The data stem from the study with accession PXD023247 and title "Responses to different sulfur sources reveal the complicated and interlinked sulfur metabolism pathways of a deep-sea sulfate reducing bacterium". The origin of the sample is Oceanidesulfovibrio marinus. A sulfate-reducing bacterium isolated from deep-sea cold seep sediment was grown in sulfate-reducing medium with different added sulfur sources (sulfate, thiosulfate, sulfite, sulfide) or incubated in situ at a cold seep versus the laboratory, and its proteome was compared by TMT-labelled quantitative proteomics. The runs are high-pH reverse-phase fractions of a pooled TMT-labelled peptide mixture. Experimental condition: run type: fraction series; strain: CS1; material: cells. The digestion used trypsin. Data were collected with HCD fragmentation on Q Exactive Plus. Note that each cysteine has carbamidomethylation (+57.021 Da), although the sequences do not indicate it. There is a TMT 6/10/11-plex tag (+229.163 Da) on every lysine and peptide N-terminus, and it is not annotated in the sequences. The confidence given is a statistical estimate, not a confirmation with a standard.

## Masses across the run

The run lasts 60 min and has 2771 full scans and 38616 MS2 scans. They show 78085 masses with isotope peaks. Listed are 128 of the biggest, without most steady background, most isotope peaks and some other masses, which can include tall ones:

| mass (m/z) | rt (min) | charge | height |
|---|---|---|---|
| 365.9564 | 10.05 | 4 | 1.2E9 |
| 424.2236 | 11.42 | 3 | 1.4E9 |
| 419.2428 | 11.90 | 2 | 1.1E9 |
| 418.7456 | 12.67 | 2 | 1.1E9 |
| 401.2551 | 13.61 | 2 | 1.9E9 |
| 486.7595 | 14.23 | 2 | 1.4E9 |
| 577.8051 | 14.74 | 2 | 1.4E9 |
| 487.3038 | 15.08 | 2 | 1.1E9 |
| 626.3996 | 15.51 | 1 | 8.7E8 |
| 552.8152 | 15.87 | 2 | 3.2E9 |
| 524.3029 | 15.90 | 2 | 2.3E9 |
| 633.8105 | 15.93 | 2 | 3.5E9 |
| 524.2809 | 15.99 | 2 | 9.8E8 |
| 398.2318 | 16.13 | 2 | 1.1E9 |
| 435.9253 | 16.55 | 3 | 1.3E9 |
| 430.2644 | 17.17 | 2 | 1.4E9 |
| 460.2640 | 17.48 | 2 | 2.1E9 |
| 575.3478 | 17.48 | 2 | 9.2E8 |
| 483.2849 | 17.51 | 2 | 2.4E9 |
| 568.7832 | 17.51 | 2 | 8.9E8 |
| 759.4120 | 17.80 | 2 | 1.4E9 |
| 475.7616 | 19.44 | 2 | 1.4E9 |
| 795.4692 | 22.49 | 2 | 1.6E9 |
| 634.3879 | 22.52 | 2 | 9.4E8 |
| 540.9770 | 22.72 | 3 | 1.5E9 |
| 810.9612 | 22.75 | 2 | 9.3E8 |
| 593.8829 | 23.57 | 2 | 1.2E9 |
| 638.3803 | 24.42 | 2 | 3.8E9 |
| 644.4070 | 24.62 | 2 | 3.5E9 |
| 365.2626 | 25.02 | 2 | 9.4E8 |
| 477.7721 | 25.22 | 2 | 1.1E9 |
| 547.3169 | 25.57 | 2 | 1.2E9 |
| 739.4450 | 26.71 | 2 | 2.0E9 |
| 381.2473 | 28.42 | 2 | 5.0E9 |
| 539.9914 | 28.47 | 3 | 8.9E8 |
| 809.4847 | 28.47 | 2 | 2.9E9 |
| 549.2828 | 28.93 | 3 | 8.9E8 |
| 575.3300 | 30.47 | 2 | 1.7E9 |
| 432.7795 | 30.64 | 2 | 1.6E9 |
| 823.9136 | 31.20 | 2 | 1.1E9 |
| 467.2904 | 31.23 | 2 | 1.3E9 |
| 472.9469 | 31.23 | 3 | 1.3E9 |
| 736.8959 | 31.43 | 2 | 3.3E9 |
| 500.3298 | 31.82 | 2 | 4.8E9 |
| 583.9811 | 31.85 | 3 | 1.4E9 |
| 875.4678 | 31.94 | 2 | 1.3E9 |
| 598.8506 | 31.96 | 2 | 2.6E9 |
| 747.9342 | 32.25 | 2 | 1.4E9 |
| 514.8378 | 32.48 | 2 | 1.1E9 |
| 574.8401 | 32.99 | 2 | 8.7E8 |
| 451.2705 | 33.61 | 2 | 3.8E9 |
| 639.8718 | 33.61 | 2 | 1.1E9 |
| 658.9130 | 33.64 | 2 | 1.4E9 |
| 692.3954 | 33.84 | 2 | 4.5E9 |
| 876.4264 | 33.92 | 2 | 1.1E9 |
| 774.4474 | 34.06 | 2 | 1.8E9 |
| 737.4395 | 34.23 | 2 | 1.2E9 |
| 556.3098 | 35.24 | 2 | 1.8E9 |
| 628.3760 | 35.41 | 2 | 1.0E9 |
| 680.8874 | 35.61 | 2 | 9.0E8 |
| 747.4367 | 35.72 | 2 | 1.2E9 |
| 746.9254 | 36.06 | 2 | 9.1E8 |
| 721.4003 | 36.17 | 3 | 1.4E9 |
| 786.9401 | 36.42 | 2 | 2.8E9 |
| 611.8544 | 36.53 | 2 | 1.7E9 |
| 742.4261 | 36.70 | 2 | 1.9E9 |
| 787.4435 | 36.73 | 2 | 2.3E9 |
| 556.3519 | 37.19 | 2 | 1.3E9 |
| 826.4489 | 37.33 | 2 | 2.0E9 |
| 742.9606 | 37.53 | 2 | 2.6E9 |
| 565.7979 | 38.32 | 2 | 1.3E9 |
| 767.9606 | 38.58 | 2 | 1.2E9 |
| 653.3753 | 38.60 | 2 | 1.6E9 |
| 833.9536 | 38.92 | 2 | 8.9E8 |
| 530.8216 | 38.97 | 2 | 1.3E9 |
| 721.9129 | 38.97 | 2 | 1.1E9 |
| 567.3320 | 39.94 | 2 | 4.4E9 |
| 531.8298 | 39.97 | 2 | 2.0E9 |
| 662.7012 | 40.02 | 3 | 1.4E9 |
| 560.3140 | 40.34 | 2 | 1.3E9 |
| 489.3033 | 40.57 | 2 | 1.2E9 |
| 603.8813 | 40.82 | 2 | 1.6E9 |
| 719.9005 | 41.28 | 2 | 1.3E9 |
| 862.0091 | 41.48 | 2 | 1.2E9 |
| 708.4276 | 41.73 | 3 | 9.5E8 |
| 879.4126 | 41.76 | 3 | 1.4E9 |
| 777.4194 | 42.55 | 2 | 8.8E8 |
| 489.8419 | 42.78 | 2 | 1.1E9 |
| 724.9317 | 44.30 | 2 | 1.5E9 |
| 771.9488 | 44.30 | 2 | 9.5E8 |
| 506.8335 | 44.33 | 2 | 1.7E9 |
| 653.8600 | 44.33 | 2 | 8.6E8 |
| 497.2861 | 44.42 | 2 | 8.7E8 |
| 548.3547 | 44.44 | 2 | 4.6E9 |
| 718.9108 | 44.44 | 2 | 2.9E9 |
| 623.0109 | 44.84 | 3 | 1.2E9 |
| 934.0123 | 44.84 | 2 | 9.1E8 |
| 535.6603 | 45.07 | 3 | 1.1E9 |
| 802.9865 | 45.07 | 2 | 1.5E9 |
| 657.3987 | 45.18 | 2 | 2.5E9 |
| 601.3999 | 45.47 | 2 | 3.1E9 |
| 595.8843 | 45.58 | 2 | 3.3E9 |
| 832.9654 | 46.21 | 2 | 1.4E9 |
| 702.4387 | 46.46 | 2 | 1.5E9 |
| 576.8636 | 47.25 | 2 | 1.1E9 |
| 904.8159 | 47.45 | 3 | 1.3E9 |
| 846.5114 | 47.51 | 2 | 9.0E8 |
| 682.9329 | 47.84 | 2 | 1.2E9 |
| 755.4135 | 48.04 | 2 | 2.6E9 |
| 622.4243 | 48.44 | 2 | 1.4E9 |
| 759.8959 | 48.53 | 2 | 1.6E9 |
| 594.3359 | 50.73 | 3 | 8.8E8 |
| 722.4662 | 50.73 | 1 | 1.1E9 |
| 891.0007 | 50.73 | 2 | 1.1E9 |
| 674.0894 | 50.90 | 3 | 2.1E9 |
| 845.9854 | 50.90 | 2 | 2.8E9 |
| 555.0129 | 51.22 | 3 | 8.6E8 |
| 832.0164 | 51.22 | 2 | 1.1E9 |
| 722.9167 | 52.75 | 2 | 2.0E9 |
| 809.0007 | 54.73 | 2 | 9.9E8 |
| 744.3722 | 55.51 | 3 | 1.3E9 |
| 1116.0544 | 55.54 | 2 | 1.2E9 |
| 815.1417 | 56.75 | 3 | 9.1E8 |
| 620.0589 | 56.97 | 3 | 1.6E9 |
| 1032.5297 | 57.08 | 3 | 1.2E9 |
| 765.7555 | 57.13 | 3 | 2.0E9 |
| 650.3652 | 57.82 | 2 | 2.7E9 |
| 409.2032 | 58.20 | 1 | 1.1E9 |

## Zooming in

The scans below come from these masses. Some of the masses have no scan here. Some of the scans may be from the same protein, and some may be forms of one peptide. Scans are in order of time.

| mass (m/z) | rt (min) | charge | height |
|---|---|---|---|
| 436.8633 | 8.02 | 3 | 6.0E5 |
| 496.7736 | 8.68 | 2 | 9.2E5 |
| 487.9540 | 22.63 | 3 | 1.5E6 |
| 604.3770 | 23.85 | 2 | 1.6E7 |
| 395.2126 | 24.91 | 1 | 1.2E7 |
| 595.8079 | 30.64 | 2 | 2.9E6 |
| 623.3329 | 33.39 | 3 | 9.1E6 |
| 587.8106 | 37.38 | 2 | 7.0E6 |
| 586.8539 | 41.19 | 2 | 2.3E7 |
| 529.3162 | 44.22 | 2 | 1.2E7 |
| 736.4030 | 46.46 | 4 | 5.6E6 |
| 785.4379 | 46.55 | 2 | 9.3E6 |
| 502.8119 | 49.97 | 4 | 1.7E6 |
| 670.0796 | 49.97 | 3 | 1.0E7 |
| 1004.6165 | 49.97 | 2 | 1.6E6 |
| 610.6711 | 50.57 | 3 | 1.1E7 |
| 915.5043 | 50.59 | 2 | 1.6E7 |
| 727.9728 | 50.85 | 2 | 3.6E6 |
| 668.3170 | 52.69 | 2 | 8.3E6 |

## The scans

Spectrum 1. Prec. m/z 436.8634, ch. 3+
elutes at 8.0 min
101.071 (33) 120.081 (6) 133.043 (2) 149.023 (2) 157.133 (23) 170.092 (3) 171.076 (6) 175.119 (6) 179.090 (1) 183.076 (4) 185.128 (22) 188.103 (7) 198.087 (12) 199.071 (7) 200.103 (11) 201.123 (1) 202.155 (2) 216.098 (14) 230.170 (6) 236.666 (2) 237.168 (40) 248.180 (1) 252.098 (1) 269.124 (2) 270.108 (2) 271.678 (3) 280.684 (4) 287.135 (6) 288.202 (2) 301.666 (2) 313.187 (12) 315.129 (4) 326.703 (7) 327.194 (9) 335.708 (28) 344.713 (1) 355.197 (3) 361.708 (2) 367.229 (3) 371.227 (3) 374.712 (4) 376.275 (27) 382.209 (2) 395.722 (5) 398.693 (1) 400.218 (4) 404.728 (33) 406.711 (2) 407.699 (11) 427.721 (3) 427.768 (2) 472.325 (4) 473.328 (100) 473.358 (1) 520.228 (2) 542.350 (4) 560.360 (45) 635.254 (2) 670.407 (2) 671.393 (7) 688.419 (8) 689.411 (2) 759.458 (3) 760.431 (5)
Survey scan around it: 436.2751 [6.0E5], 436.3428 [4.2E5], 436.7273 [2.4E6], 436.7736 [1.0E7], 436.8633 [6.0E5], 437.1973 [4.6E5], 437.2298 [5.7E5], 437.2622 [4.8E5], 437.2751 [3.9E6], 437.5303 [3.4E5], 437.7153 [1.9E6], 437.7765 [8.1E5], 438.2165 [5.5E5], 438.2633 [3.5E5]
Explained peaks:
mz,ion
230.17,tag ion
175.12,y1
120.08,imm. F
367.23,b1
635.25,y5
133.04,imm. C(cam)
520.23,y4
Candidate: HFCDACNR [unlikely]
From: GTP 3',8-cyclase (moaA, A0ABX6NGY5), if the peptide is right

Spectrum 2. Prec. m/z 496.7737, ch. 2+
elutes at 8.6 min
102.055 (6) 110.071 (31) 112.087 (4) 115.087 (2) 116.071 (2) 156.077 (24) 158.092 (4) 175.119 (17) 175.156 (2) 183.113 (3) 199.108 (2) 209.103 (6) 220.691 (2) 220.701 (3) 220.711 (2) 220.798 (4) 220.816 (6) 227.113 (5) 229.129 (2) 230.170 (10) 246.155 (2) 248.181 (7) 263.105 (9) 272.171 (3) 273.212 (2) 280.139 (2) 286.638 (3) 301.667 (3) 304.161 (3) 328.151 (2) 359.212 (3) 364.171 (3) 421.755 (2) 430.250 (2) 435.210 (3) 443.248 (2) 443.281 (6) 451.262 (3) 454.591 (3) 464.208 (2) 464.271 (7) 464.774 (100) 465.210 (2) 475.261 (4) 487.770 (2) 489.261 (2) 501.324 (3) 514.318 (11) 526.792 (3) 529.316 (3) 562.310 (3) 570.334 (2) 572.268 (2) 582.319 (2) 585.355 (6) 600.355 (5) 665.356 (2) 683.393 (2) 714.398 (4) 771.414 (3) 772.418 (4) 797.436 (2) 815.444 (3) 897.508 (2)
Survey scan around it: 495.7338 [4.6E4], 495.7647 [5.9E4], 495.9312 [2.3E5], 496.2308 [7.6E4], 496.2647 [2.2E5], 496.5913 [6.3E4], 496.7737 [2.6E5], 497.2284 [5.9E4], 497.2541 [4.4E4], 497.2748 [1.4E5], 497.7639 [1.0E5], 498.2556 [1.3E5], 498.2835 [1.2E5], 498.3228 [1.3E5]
Explained peaks:
mz,ion
464.77,parent-CH4SO++
175.12,y1
230.17,tag ion
102.06,imm. E
600.36,b4
158.09,y1-NH3
112.09,imm. R-NH3
529.32,b3
359.21,b1
501.32,a3
570.33,y6-CH4SO
683.39,b5-CH4SO
246.16,y2
430.25,b2
229.13,y2-NH3
487.77,parent-H2O++
Candidate: EAVAM[+15.9949]AR [probable]
From: Mandelate racemase/muconate lactonizing enzyme family protein (E8L03_20610, A0ABX6NKR6)

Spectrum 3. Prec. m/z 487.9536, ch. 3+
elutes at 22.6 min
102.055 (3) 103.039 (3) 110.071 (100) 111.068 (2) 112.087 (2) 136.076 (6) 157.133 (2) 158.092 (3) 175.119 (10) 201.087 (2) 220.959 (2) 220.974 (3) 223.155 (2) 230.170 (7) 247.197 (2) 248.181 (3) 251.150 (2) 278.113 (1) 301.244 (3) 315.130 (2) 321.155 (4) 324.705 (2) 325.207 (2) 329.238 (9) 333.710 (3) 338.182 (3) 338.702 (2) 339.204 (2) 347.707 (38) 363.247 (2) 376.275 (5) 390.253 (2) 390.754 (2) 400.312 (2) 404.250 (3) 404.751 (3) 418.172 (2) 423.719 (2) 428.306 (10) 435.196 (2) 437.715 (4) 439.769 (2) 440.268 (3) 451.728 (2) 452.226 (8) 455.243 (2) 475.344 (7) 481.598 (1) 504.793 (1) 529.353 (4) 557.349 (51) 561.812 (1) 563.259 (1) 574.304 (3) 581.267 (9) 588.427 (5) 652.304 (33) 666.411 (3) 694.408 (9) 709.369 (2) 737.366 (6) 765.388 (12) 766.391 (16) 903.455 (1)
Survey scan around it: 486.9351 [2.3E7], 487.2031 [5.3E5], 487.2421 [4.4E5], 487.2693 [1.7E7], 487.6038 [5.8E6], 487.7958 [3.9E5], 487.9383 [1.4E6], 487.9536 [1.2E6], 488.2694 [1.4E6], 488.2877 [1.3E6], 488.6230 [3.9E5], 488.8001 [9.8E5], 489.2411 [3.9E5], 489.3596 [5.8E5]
Explained peaks:
mz,ion
110.07,imm. H
230.17,tag ion
475.34,y2
737.37,b5
136.08,imm. Y
588.43,y3
376.28,y1
437.72,b6++
574.30,b4
102.06,imm. E
709.37,a5
363.25,y4++
Candidate: ASEGYHLVK [possible]
From: Mandelate racemase/muconate lactonizing enzyme family protein (E8L03_20610, A0ABX6NKR6), if the peptide is right
Further peaks fit a co-eluting peptide: VVEHLAENYR (3+, m/z 486.94): y1 175.12, y2 338.18, b2 428.31, y3 452.23, b3 557.35, y4 581.27, y5 652.30, b4 694.41, y6 765.39

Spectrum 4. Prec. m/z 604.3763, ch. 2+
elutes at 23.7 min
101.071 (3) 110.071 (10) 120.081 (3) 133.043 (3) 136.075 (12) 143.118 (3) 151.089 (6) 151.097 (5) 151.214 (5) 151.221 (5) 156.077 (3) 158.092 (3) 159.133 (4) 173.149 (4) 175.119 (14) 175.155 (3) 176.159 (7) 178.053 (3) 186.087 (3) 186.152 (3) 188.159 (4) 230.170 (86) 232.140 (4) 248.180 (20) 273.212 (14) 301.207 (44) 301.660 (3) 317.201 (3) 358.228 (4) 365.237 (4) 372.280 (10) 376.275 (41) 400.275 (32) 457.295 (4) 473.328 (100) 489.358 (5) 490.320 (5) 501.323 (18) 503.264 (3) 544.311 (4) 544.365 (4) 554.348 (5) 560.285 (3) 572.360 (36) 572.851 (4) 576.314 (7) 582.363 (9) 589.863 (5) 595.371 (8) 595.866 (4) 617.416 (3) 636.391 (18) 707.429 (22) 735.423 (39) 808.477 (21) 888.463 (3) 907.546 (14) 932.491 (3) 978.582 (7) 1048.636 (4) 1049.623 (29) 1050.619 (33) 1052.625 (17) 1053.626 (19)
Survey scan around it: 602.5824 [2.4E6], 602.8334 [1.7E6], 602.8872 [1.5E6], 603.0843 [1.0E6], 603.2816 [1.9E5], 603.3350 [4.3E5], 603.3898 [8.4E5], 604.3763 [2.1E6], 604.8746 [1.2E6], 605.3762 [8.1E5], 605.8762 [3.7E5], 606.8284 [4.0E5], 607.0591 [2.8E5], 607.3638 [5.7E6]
Explained peaks:
mz,ion
473.33,y2
230.17,tag ion
301.21,b1
376.28,y1
735.42,b5
572.36,b4
400.28,b2
707.43,y4
808.48,y5
636.39,y3
501.32,b3
907.55,y6
273.21,a1
136.08,imm. Y
372.28,a2
595.37,parent-H2O++
554.35,b4-H2O
544.37,a4
595.87,parent-NH3++
Candidate: AVTAYPK [confident]
From: GTP 3',8-cyclase (moaA, A0ABX6NGY5)

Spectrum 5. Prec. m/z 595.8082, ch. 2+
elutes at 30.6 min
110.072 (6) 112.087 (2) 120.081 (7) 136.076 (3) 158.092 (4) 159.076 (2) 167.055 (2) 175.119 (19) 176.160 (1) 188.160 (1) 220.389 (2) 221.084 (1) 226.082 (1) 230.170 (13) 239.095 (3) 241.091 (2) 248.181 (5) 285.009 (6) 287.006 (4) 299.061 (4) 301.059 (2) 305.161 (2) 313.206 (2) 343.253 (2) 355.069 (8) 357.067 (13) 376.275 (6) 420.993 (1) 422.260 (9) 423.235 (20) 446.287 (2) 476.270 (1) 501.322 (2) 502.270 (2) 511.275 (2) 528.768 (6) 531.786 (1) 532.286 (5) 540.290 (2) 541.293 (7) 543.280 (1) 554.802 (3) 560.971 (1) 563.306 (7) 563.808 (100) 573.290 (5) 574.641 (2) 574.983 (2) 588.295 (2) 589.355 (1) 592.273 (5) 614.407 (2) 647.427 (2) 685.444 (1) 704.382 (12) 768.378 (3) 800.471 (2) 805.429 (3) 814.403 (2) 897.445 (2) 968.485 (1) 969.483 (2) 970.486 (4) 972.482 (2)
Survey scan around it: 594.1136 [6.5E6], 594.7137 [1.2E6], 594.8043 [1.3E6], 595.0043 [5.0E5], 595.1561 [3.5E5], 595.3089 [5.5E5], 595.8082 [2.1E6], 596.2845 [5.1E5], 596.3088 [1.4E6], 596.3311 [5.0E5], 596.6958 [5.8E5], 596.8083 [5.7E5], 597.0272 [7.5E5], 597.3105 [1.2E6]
Explained peaks:
mz,ion
563.81,parent-CH4SO++
423.24,y3
175.12,y1
230.17,tag ion
704.38,b4-CH4SO
120.08,imm. F
158.09,y1-NH3
136.08,imm. Y
768.38,b4
805.43,b5-CH4SO
305.16,y2-NH3
112.09,imm. R-NH3
814.40,y6
589.36,b3-CH4SO
476.27,b2-CH4SO
Candidate: M[+15.9949]YLDTFR [probable]
From: Mandelate racemase/muconate lactonizing enzyme family protein (E8L03_20610, A0ABX6NKR6)

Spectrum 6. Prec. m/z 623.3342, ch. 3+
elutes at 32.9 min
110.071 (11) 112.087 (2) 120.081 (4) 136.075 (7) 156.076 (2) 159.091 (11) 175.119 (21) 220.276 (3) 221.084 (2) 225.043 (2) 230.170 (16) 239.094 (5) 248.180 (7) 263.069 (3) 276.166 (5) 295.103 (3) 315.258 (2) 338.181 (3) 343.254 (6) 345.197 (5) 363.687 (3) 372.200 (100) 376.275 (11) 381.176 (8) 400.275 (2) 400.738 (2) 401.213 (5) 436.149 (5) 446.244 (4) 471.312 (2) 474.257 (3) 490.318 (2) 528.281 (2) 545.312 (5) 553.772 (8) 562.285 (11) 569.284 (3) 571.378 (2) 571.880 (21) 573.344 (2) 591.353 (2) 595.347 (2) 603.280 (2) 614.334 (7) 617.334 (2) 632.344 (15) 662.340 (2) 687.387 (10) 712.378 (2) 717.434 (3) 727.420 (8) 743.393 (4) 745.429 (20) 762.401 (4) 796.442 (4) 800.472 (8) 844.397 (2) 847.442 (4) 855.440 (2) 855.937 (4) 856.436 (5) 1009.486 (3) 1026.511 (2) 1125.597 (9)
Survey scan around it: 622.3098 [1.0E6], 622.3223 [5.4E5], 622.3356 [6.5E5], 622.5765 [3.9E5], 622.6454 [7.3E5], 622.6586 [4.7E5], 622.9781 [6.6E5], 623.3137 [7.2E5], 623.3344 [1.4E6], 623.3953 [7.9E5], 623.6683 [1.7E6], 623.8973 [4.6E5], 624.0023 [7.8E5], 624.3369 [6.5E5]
Explained peaks:
mz,ion
372.20,y5++
175.12,y1
745.43,b5
230.17,tag ion
632.34,b4
159.09,imm. W
562.29,y9++
1125.60,b9
727.42,b5-H2O
553.77,y9-NH3++
381.18,int PPAD
614.33,b4-H2O
545.31,b3
401.21,y3
345.20,b1
762.40,y13++
847.44,b13++
446.24,b2
743.39,y5
1009.49,y8-NH3
717.43,a5
569.28,int WRPE
363.69,y5-NH3++
1026.51,y8
662.34,y11++
617.33,parent-H2O+++
112.09,imm. R-NH3
Candidate: DTVSLPPADWRPER [confident]
From: Arginase family protein (E8L03_05785, A0ABX6ND08)

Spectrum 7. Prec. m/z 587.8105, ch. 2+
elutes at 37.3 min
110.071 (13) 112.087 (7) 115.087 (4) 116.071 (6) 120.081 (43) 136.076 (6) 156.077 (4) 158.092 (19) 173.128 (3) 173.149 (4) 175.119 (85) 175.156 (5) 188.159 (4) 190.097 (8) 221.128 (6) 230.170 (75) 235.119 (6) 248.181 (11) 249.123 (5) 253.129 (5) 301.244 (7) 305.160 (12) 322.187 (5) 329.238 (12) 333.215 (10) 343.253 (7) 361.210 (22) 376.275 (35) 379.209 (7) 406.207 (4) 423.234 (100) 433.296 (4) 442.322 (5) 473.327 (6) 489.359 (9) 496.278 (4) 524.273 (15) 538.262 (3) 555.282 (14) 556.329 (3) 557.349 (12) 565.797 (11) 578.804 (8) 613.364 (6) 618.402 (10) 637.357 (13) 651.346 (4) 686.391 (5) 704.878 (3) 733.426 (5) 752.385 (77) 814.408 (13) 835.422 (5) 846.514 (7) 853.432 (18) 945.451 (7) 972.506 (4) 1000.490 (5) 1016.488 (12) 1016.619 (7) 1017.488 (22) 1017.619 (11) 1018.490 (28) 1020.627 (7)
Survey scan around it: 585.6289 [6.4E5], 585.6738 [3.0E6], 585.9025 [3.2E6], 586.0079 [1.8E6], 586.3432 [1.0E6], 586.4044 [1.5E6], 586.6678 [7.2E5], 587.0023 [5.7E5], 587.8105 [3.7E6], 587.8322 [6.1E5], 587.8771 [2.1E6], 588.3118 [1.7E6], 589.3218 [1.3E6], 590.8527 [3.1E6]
Relative to scan 5, this peptide measures about 16.00 Da lighter. Recurring here: scan 5's y1, y3 and y6. Moved by the same mass: scan 5's b4 to 752.39.
Explained peaks:
mz,ion
423.23,y3
175.12,y1
752.39,b4
230.17,tag ion
120.08,imm. F
361.21,b1
158.09,y1-NH3
853.43,b5
524.27,b2
814.41,y6
637.36,b3
305.16,y2-NH3
333.22,a1
578.80,parent-H2O++
112.09,imm. R-NH3
221.13,int TF-CO
136.08,imm. Y
322.19,y2
249.12,int TF
835.42,b5-H2O
1000.49,b6
651.35,y5
406.21,y3-NH3
496.28,a2
972.51,a6
538.26,y4
Candidate: MYLDTFR [confident]
From: Mandelate racemase/muconate lactonizing enzyme family protein (E8L03_20610, A0ABX6NKR6)

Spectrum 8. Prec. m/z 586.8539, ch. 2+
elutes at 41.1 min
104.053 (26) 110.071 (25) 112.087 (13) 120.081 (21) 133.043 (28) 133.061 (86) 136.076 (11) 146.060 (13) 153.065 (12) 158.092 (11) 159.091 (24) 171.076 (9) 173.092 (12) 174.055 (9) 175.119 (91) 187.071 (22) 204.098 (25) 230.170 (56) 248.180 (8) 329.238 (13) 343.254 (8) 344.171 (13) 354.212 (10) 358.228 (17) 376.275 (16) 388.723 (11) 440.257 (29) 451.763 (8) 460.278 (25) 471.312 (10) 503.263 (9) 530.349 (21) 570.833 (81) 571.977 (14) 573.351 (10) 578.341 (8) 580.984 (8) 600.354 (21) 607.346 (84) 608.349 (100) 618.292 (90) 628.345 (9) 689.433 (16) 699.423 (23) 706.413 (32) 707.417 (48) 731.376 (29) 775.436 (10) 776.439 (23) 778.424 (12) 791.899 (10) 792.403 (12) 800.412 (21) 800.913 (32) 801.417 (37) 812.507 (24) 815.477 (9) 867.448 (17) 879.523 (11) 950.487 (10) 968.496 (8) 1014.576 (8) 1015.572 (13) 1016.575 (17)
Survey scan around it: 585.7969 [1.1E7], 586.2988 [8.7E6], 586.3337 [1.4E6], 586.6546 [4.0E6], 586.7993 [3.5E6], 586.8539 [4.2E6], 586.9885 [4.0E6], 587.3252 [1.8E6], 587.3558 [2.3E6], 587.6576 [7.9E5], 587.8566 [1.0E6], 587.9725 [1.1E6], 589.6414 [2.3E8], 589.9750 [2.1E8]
Explained peaks:
mz,ion
175.12,y1
230.17,tag ion
159.09,imm. W
812.51,b5
699.42,b4
600.35,b3
358.23,b1
344.17,y2-NH3
112.09,imm. R-NH3
158.09,y1-NH3
573.35,y4
471.31,b2
815.48,y6
578.34,parent-NH3++
Candidate: QIEVLWR [confident]
From: Mandelate racemase/muconate lactonizing enzyme family protein (E8L03_20610, A0ABX6NKR6)

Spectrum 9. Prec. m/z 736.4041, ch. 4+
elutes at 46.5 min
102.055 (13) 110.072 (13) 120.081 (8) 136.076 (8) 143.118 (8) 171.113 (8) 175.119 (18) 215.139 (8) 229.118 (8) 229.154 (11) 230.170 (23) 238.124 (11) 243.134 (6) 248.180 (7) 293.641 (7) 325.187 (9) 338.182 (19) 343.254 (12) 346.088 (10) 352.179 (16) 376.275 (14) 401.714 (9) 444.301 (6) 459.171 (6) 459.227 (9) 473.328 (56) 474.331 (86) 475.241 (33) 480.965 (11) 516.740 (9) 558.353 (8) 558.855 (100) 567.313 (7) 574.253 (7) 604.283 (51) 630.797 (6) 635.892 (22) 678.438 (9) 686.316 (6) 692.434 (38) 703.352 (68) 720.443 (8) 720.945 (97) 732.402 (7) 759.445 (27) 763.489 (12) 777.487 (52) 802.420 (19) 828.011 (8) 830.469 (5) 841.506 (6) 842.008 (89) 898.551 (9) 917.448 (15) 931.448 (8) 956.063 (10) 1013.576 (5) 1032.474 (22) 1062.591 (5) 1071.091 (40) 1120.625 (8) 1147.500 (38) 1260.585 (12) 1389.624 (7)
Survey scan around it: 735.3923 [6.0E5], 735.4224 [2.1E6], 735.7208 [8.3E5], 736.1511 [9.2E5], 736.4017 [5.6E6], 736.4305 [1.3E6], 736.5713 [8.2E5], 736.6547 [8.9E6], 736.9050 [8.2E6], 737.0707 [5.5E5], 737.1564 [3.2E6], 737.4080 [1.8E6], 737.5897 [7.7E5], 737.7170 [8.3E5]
Explained peaks:
mz,ion
558.86,b6++
720.95,b10++
842.01,b12++
703.35,y5
777.49,b11++
604.28,y4
1071.09,b16++
692.43,b9++
1147.50,y9
475.24,y3
759.45,b5
230.17,tag ion
1032.47,y8
635.89,b8++
802.42,y6
338.18,y2
175.12,y1
352.18,y5++
917.45,y7
110.07,imm. H
102.06,imm. E
343.25,b1
1260.59,y10
238.12,y3++
346.09,int DDD
956.06,b14++
516.74,y8++
898.55,b13++
401.71,y6++
459.23,y7++
325.19,int PGLG
143.12,int GL-CO
171.11,int GL
1120.63,b17++
215.14,int TL
136.08,imm. Y
229.12,int ID
574.25,y9++
567.31,int PGLGIE
1389.62,y11
293.64,y4-H2O++
459.17,int IDDD
630.80,y10++
444.30,b2
243.13,int IE
1013.58,b15++
Candidate: ITLSDKPGLGIEIDDDVVEHYR [confident]
From: Mandelate racemase/muconate lactonizing enzyme family protein (E8L03_20610, A0ABX6NKR6)

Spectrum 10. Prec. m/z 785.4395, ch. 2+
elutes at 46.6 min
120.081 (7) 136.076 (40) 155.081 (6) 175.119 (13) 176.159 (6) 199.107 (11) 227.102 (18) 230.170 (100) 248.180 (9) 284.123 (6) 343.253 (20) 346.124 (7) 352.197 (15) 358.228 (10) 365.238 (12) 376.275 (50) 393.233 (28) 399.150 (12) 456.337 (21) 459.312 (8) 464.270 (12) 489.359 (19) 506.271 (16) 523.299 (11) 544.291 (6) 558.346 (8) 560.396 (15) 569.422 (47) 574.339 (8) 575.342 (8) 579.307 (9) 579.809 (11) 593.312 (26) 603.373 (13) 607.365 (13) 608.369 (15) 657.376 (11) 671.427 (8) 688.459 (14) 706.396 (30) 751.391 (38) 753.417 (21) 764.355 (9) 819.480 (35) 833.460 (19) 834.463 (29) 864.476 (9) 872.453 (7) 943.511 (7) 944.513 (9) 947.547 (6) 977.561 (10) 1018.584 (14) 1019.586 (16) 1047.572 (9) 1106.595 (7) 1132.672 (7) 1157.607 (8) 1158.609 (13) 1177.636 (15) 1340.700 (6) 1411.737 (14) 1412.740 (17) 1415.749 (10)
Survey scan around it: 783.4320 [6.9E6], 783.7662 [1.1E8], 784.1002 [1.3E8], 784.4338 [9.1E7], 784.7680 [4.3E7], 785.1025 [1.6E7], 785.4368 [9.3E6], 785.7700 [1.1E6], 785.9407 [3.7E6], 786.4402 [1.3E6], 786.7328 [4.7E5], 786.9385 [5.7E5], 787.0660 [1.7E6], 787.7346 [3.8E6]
Explained peaks:
mz,ion
230.17,tag ion
136.08,imm. Y
751.39,y7
819.48,b5
706.40,b4
393.23,b1
593.31,b3
506.27,y5-NH3
1177.64,y11
352.20,y3-NH3
175.12,y1
464.27,b2
365.24,a1
523.30,y5
977.56,y9
1047.57,b7
864.48,y8
1106.60,y10
Candidate: YAELIPMPGPPR [confident]
From: GTP 3',8-cyclase (moaA, A0ABX6NGY5)

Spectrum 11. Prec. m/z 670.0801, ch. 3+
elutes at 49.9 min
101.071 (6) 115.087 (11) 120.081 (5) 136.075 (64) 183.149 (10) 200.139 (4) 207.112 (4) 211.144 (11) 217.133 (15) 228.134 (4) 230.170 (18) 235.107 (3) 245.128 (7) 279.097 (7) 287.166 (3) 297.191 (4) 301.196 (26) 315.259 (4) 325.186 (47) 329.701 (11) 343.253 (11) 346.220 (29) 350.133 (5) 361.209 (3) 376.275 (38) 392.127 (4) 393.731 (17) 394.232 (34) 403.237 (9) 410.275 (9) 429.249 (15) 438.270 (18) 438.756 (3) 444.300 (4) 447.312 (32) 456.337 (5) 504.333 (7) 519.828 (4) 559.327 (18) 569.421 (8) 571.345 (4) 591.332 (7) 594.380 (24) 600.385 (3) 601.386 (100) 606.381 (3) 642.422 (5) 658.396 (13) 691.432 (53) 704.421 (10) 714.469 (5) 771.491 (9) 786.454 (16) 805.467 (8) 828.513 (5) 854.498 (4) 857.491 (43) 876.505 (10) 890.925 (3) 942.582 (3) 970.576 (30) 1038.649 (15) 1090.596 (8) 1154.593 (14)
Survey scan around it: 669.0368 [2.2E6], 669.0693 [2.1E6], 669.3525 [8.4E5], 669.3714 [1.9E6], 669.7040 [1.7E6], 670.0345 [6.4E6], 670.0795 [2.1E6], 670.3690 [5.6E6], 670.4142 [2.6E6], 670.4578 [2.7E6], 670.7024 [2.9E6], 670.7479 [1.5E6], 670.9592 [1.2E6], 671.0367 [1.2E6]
Explained peaks:
mz,ion
601.39,y3
325.19,int PLN
857.49,b6
376.28,y1
970.58,b7
301.20,y3++
230.17,tag ion
559.33,b3
438.27,int IPLN
786.45,b5
1038.65,y7
658.40,b4
343.25,b1
504.33,y2
101.07,imm. Q
714.47,y4
828.51,y5
519.83,y7++
444.30,b2
315.26,a1
942.58,a7
Candidate: ITDVQAIPLNIPQK [confident]
From: Mandelate racemase/muconate lactonizing enzyme family protein (E8L03_20610, A0ABX6NKR6)

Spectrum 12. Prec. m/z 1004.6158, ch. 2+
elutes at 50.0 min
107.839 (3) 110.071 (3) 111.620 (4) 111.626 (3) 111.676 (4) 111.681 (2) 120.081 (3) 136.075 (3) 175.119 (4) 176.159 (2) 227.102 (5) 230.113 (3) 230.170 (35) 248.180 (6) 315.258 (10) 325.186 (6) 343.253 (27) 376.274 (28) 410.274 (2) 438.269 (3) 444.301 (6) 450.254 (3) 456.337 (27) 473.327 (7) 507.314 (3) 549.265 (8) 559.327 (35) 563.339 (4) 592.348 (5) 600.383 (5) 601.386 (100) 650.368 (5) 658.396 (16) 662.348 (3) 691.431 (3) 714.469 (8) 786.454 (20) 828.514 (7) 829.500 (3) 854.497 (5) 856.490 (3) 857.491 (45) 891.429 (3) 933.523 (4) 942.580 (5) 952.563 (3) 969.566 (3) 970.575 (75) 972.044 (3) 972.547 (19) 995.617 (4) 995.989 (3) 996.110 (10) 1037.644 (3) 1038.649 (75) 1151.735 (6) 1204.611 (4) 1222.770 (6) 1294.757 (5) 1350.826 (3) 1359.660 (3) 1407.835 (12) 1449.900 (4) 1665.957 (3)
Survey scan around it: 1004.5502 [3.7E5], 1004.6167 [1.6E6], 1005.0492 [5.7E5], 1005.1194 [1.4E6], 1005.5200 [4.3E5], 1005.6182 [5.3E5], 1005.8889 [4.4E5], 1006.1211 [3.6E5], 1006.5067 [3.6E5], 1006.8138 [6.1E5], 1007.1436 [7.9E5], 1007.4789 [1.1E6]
The same neutral mass as scan 11, in a different charge state and at about the same time. Shared peaks include that scan's b5, b6, b7, y1, y3, y4, y5 and y7.
Explained peaks:
mz,ion
601.39,y3
1038.65,y7
970.58,b7
857.49,b6
230.17,tag ion
559.33,b3
376.27,y1
343.25,b1
786.45,b5
658.40,b4
1407.84,b11
315.26,a1
714.47,y4
828.51,y5
325.19,int PLN
1151.74,y8
444.30,b2
1222.77,y9
1294.76,b10
942.58,a7
1449.90,y11
438.27,int IPLN
829.50,a6
1350.83,y10
952.56,b7-H2O
1665.96,y13
Candidate: ITDVQAIPLNIPQK [confident]
From: Mandelate racemase/muconate lactonizing enzyme family protein (E8L03_20610, A0ABX6NKR6)

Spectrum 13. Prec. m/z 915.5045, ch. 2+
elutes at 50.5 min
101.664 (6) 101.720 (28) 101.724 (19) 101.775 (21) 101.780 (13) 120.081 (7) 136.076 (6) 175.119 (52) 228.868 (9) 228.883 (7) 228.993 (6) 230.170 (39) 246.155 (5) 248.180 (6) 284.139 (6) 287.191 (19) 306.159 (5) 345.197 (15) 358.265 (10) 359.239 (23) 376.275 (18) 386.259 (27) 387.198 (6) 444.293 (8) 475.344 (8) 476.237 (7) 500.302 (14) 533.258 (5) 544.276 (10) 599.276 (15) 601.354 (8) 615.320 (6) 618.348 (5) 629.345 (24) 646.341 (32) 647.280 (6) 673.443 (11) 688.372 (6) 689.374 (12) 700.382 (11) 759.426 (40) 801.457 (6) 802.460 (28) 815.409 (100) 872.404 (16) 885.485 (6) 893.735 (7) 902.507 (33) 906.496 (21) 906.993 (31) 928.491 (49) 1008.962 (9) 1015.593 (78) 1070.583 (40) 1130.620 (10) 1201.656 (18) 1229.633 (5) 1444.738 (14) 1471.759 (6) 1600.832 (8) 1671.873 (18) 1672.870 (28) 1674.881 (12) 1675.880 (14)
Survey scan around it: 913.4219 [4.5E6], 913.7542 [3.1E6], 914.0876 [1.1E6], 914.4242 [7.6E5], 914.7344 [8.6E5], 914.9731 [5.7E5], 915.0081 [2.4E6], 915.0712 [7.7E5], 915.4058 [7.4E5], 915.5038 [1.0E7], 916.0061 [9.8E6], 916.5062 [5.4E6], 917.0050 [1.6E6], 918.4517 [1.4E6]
Explained peaks:
mz,ion
815.41,b6
1015.59,y9
175.12,y1
928.49,b7
230.17,tag ion
902.51,y8
906.99,parent-NH3++
386.26,b2
629.35,b4
359.24,y3
906.50,parent-H2O++
287.19,b1
1201.66,y11
1444.74,y13
500.30,b3
700.38,b5
358.27,a2
544.28,int PGFIE
1130.62,y10
120.08,imm. F
1471.76,b12
885.49,y8-NH3
1229.63,b10
246.16,y2
Candidate: GVNEADLPGFIELAR [confident]
From: GTP 3',8-cyclase (moaA, A0ABX6NGY5)
Further peaks fit a co-eluting peptide: DMGLIPGTEIEVIGR (2+, m/z 915.01): y4 444.29, b2 476.24, b3 533.26, b4 646.34, b5 759.43, y10 1070.58

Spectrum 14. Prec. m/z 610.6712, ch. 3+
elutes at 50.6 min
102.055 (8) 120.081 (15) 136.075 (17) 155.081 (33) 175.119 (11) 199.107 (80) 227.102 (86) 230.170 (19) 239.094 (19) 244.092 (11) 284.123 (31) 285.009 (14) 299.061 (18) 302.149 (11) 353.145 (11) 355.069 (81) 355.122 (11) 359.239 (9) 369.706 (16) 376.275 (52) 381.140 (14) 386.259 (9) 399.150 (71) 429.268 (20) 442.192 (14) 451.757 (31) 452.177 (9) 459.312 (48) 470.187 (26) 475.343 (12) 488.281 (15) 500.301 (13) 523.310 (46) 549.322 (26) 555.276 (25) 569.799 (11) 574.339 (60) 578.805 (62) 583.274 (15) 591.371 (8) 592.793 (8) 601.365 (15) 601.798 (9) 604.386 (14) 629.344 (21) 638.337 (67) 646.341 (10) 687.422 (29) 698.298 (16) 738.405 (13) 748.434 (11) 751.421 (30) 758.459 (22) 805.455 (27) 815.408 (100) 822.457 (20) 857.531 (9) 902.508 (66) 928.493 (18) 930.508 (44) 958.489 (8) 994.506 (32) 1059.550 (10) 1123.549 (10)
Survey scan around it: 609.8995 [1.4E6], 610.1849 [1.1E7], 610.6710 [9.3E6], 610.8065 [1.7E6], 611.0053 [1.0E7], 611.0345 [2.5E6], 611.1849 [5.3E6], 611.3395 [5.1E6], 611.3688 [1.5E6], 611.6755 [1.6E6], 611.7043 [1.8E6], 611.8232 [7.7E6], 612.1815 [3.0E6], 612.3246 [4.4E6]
The same neutral mass as scan 13, in a different charge state and at about the same time. The peaks in common include that scan's b2, b3, b4, b6, b7, y1, y3 and y8.
Explained peaks:
mz,ion
815.41,b6
902.51,y8
451.76,y8++
805.46,y7
629.34,b4
230.17,tag ion
928.49,b7
120.08,imm. F
601.37,y5
488.28,y4
500.30,b3
175.12,y1
748.43,y6
302.15,int PGF
359.24,y3
386.26,b2
102.06,imm. E
Candidate: GVNEADLPGFIELAR [confident]
From: GTP 3',8-cyclase (moaA, A0ABX6NGY5)

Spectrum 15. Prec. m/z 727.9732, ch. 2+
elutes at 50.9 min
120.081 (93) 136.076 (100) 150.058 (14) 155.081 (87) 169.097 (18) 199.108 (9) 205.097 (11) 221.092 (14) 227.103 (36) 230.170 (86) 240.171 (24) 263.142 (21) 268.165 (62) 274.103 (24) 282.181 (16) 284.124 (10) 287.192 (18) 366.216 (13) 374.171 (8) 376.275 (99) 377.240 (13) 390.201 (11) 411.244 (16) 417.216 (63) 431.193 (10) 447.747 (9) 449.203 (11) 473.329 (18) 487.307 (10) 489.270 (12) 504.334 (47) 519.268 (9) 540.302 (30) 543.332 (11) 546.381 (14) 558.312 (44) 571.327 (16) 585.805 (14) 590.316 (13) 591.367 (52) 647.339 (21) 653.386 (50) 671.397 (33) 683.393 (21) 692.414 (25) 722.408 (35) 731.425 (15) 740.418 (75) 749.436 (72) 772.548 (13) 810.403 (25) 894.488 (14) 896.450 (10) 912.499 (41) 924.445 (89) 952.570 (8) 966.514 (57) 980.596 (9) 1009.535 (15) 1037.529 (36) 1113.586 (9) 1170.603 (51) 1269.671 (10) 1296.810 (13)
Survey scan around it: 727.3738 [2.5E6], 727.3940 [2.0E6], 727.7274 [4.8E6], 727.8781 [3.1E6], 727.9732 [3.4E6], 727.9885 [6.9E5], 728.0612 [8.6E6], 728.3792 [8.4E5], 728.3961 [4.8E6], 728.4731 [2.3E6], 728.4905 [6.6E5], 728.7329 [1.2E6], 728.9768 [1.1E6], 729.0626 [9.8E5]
Explained peaks:
mz,ion
376.28,y1
230.17,tag ion
683.39,b5
287.19,b1
546.38,y3
772.55,y5
980.60,b8
Candidate: GPALDLLAVK [probable]
From: Response regulator (DQK91_03900, A0A6P1ZL44)
Further peaks fit a co-eluting peptide: FYISPEFGVYGTSQK (3+, m/z 727.73): y2 504.33, b2 540.30, y3 591.37, b3 653.39, y4 692.41, b4 740.42, y5 749.44, y6 912.50, b6 966.51, b7 1113.59, b8 1170.60, b9 1269.67

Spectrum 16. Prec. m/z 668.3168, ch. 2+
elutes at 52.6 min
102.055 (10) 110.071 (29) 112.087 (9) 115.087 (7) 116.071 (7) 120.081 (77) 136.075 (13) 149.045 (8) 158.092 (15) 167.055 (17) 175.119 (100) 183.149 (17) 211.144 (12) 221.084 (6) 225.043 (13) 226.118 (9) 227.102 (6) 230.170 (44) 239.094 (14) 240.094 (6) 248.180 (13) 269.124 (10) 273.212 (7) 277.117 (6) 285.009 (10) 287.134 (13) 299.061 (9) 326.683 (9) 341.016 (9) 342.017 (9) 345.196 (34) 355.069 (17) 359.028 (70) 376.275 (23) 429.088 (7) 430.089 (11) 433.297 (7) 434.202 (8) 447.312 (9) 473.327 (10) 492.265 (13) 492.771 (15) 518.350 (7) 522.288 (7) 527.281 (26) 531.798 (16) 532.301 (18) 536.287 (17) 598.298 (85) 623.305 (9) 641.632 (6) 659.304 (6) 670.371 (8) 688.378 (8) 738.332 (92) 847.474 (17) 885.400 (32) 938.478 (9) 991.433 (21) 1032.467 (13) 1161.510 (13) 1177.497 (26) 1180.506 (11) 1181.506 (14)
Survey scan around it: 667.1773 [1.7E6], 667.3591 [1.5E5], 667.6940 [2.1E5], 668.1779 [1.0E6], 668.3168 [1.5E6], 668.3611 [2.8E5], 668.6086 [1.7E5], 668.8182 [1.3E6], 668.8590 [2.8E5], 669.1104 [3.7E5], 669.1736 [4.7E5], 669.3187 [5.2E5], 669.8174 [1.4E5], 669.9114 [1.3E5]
Explained peaks:
mz,ion
175.12,y1
738.33,b4
598.30,y4
120.08,imm. F
230.17,tag ion
345.20,b1
885.40,b5
991.43,y7
158.09,y1-NH3
492.27,b2
1161.51,b7
1032.47,b6
287.13,y2-NH3
102.06,imm. E
623.31,b3
112.09,imm. R-NH3
434.20,y3-NH3
659.30,parent-H2O++
277.12,int FE
Candidate: DFMDFFER [confident]
From: GTP 3',8-cyclase (moaA, A0ABX6NGY5)

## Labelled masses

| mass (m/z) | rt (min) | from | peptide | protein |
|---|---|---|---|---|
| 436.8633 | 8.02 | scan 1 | HFCDACNR (only a guess) | moaA, if the peptide is right |
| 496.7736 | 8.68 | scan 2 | EAVAM[+15.9949]AR | Mandelate racemase/muconate lactonizing enzyme family protein (A0ABX6NKR6) |
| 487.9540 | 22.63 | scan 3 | ASEGYHLVK (uncertain) | Mandelate racemase/muconate lactonizing enzyme family protein (A0ABX6NKR6), if the peptide is right |
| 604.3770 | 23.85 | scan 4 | AVTAYPK | moaA |
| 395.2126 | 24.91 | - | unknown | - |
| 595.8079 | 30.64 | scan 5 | M[+15.9949]YLDTFR | Mandelate racemase/muconate lactonizing enzyme family protein (A0ABX6NKR6) |
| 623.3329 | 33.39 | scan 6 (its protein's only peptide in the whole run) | DTVSLPPADWRPER | Arginase family protein (A0ABX6ND08) (rests on one peptide) |
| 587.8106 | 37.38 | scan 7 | MYLDTFR | Mandelate racemase/muconate lactonizing enzyme family protein (A0ABX6NKR6) |
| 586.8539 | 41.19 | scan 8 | QIEVLWR | Mandelate racemase/muconate lactonizing enzyme family protein (A0ABX6NKR6) |
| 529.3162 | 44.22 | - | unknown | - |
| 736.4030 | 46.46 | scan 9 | ITLSDKPGLGIEIDDDVVEHYR | Mandelate racemase/muconate lactonizing enzyme family protein (A0ABX6NKR6) |
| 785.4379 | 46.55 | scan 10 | YAELIPMPGPPR | moaA |
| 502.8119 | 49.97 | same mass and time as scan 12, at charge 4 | ITDVQAIPLNIPQK | Mandelate racemase/muconate lactonizing enzyme family protein (A0ABX6NKR6) |
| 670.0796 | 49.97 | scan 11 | ITDVQAIPLNIPQK | Mandelate racemase/muconate lactonizing enzyme family protein (A0ABX6NKR6) |
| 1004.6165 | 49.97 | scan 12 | ITDVQAIPLNIPQK | Mandelate racemase/muconate lactonizing enzyme family protein (A0ABX6NKR6) |
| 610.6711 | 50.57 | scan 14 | GVNEADLPGFIELAR | moaA |
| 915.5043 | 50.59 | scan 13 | GVNEADLPGFIELAR | moaA |
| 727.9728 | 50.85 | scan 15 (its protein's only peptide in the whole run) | GPALDLLAVK | Response regulator (A0A6P1ZL44) (rests on one peptide) |
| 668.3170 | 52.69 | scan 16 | DFMDFFER | moaA |

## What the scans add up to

- Scans 2, 5, 7, 8, 9, 11 and 12: 5 peptides of Mandelate racemase/muconate lactonizing enzyme family protein (E8L03_20610, A0ABX6NKR6). These scans cover residues 3-16, 77-83, 85-91, 198-204 and 339-360 of its 363 residues. Scan 3 may belong here too.
- Scans 4, 10, 13, 14 and 16: 4 peptides of GTP 3',8-cyclase (moaA, A0ABX6NGY5). These scans cover residues 83-97, 171-185 and 223-234 of its 357 residues. Scan 1 may belong here too.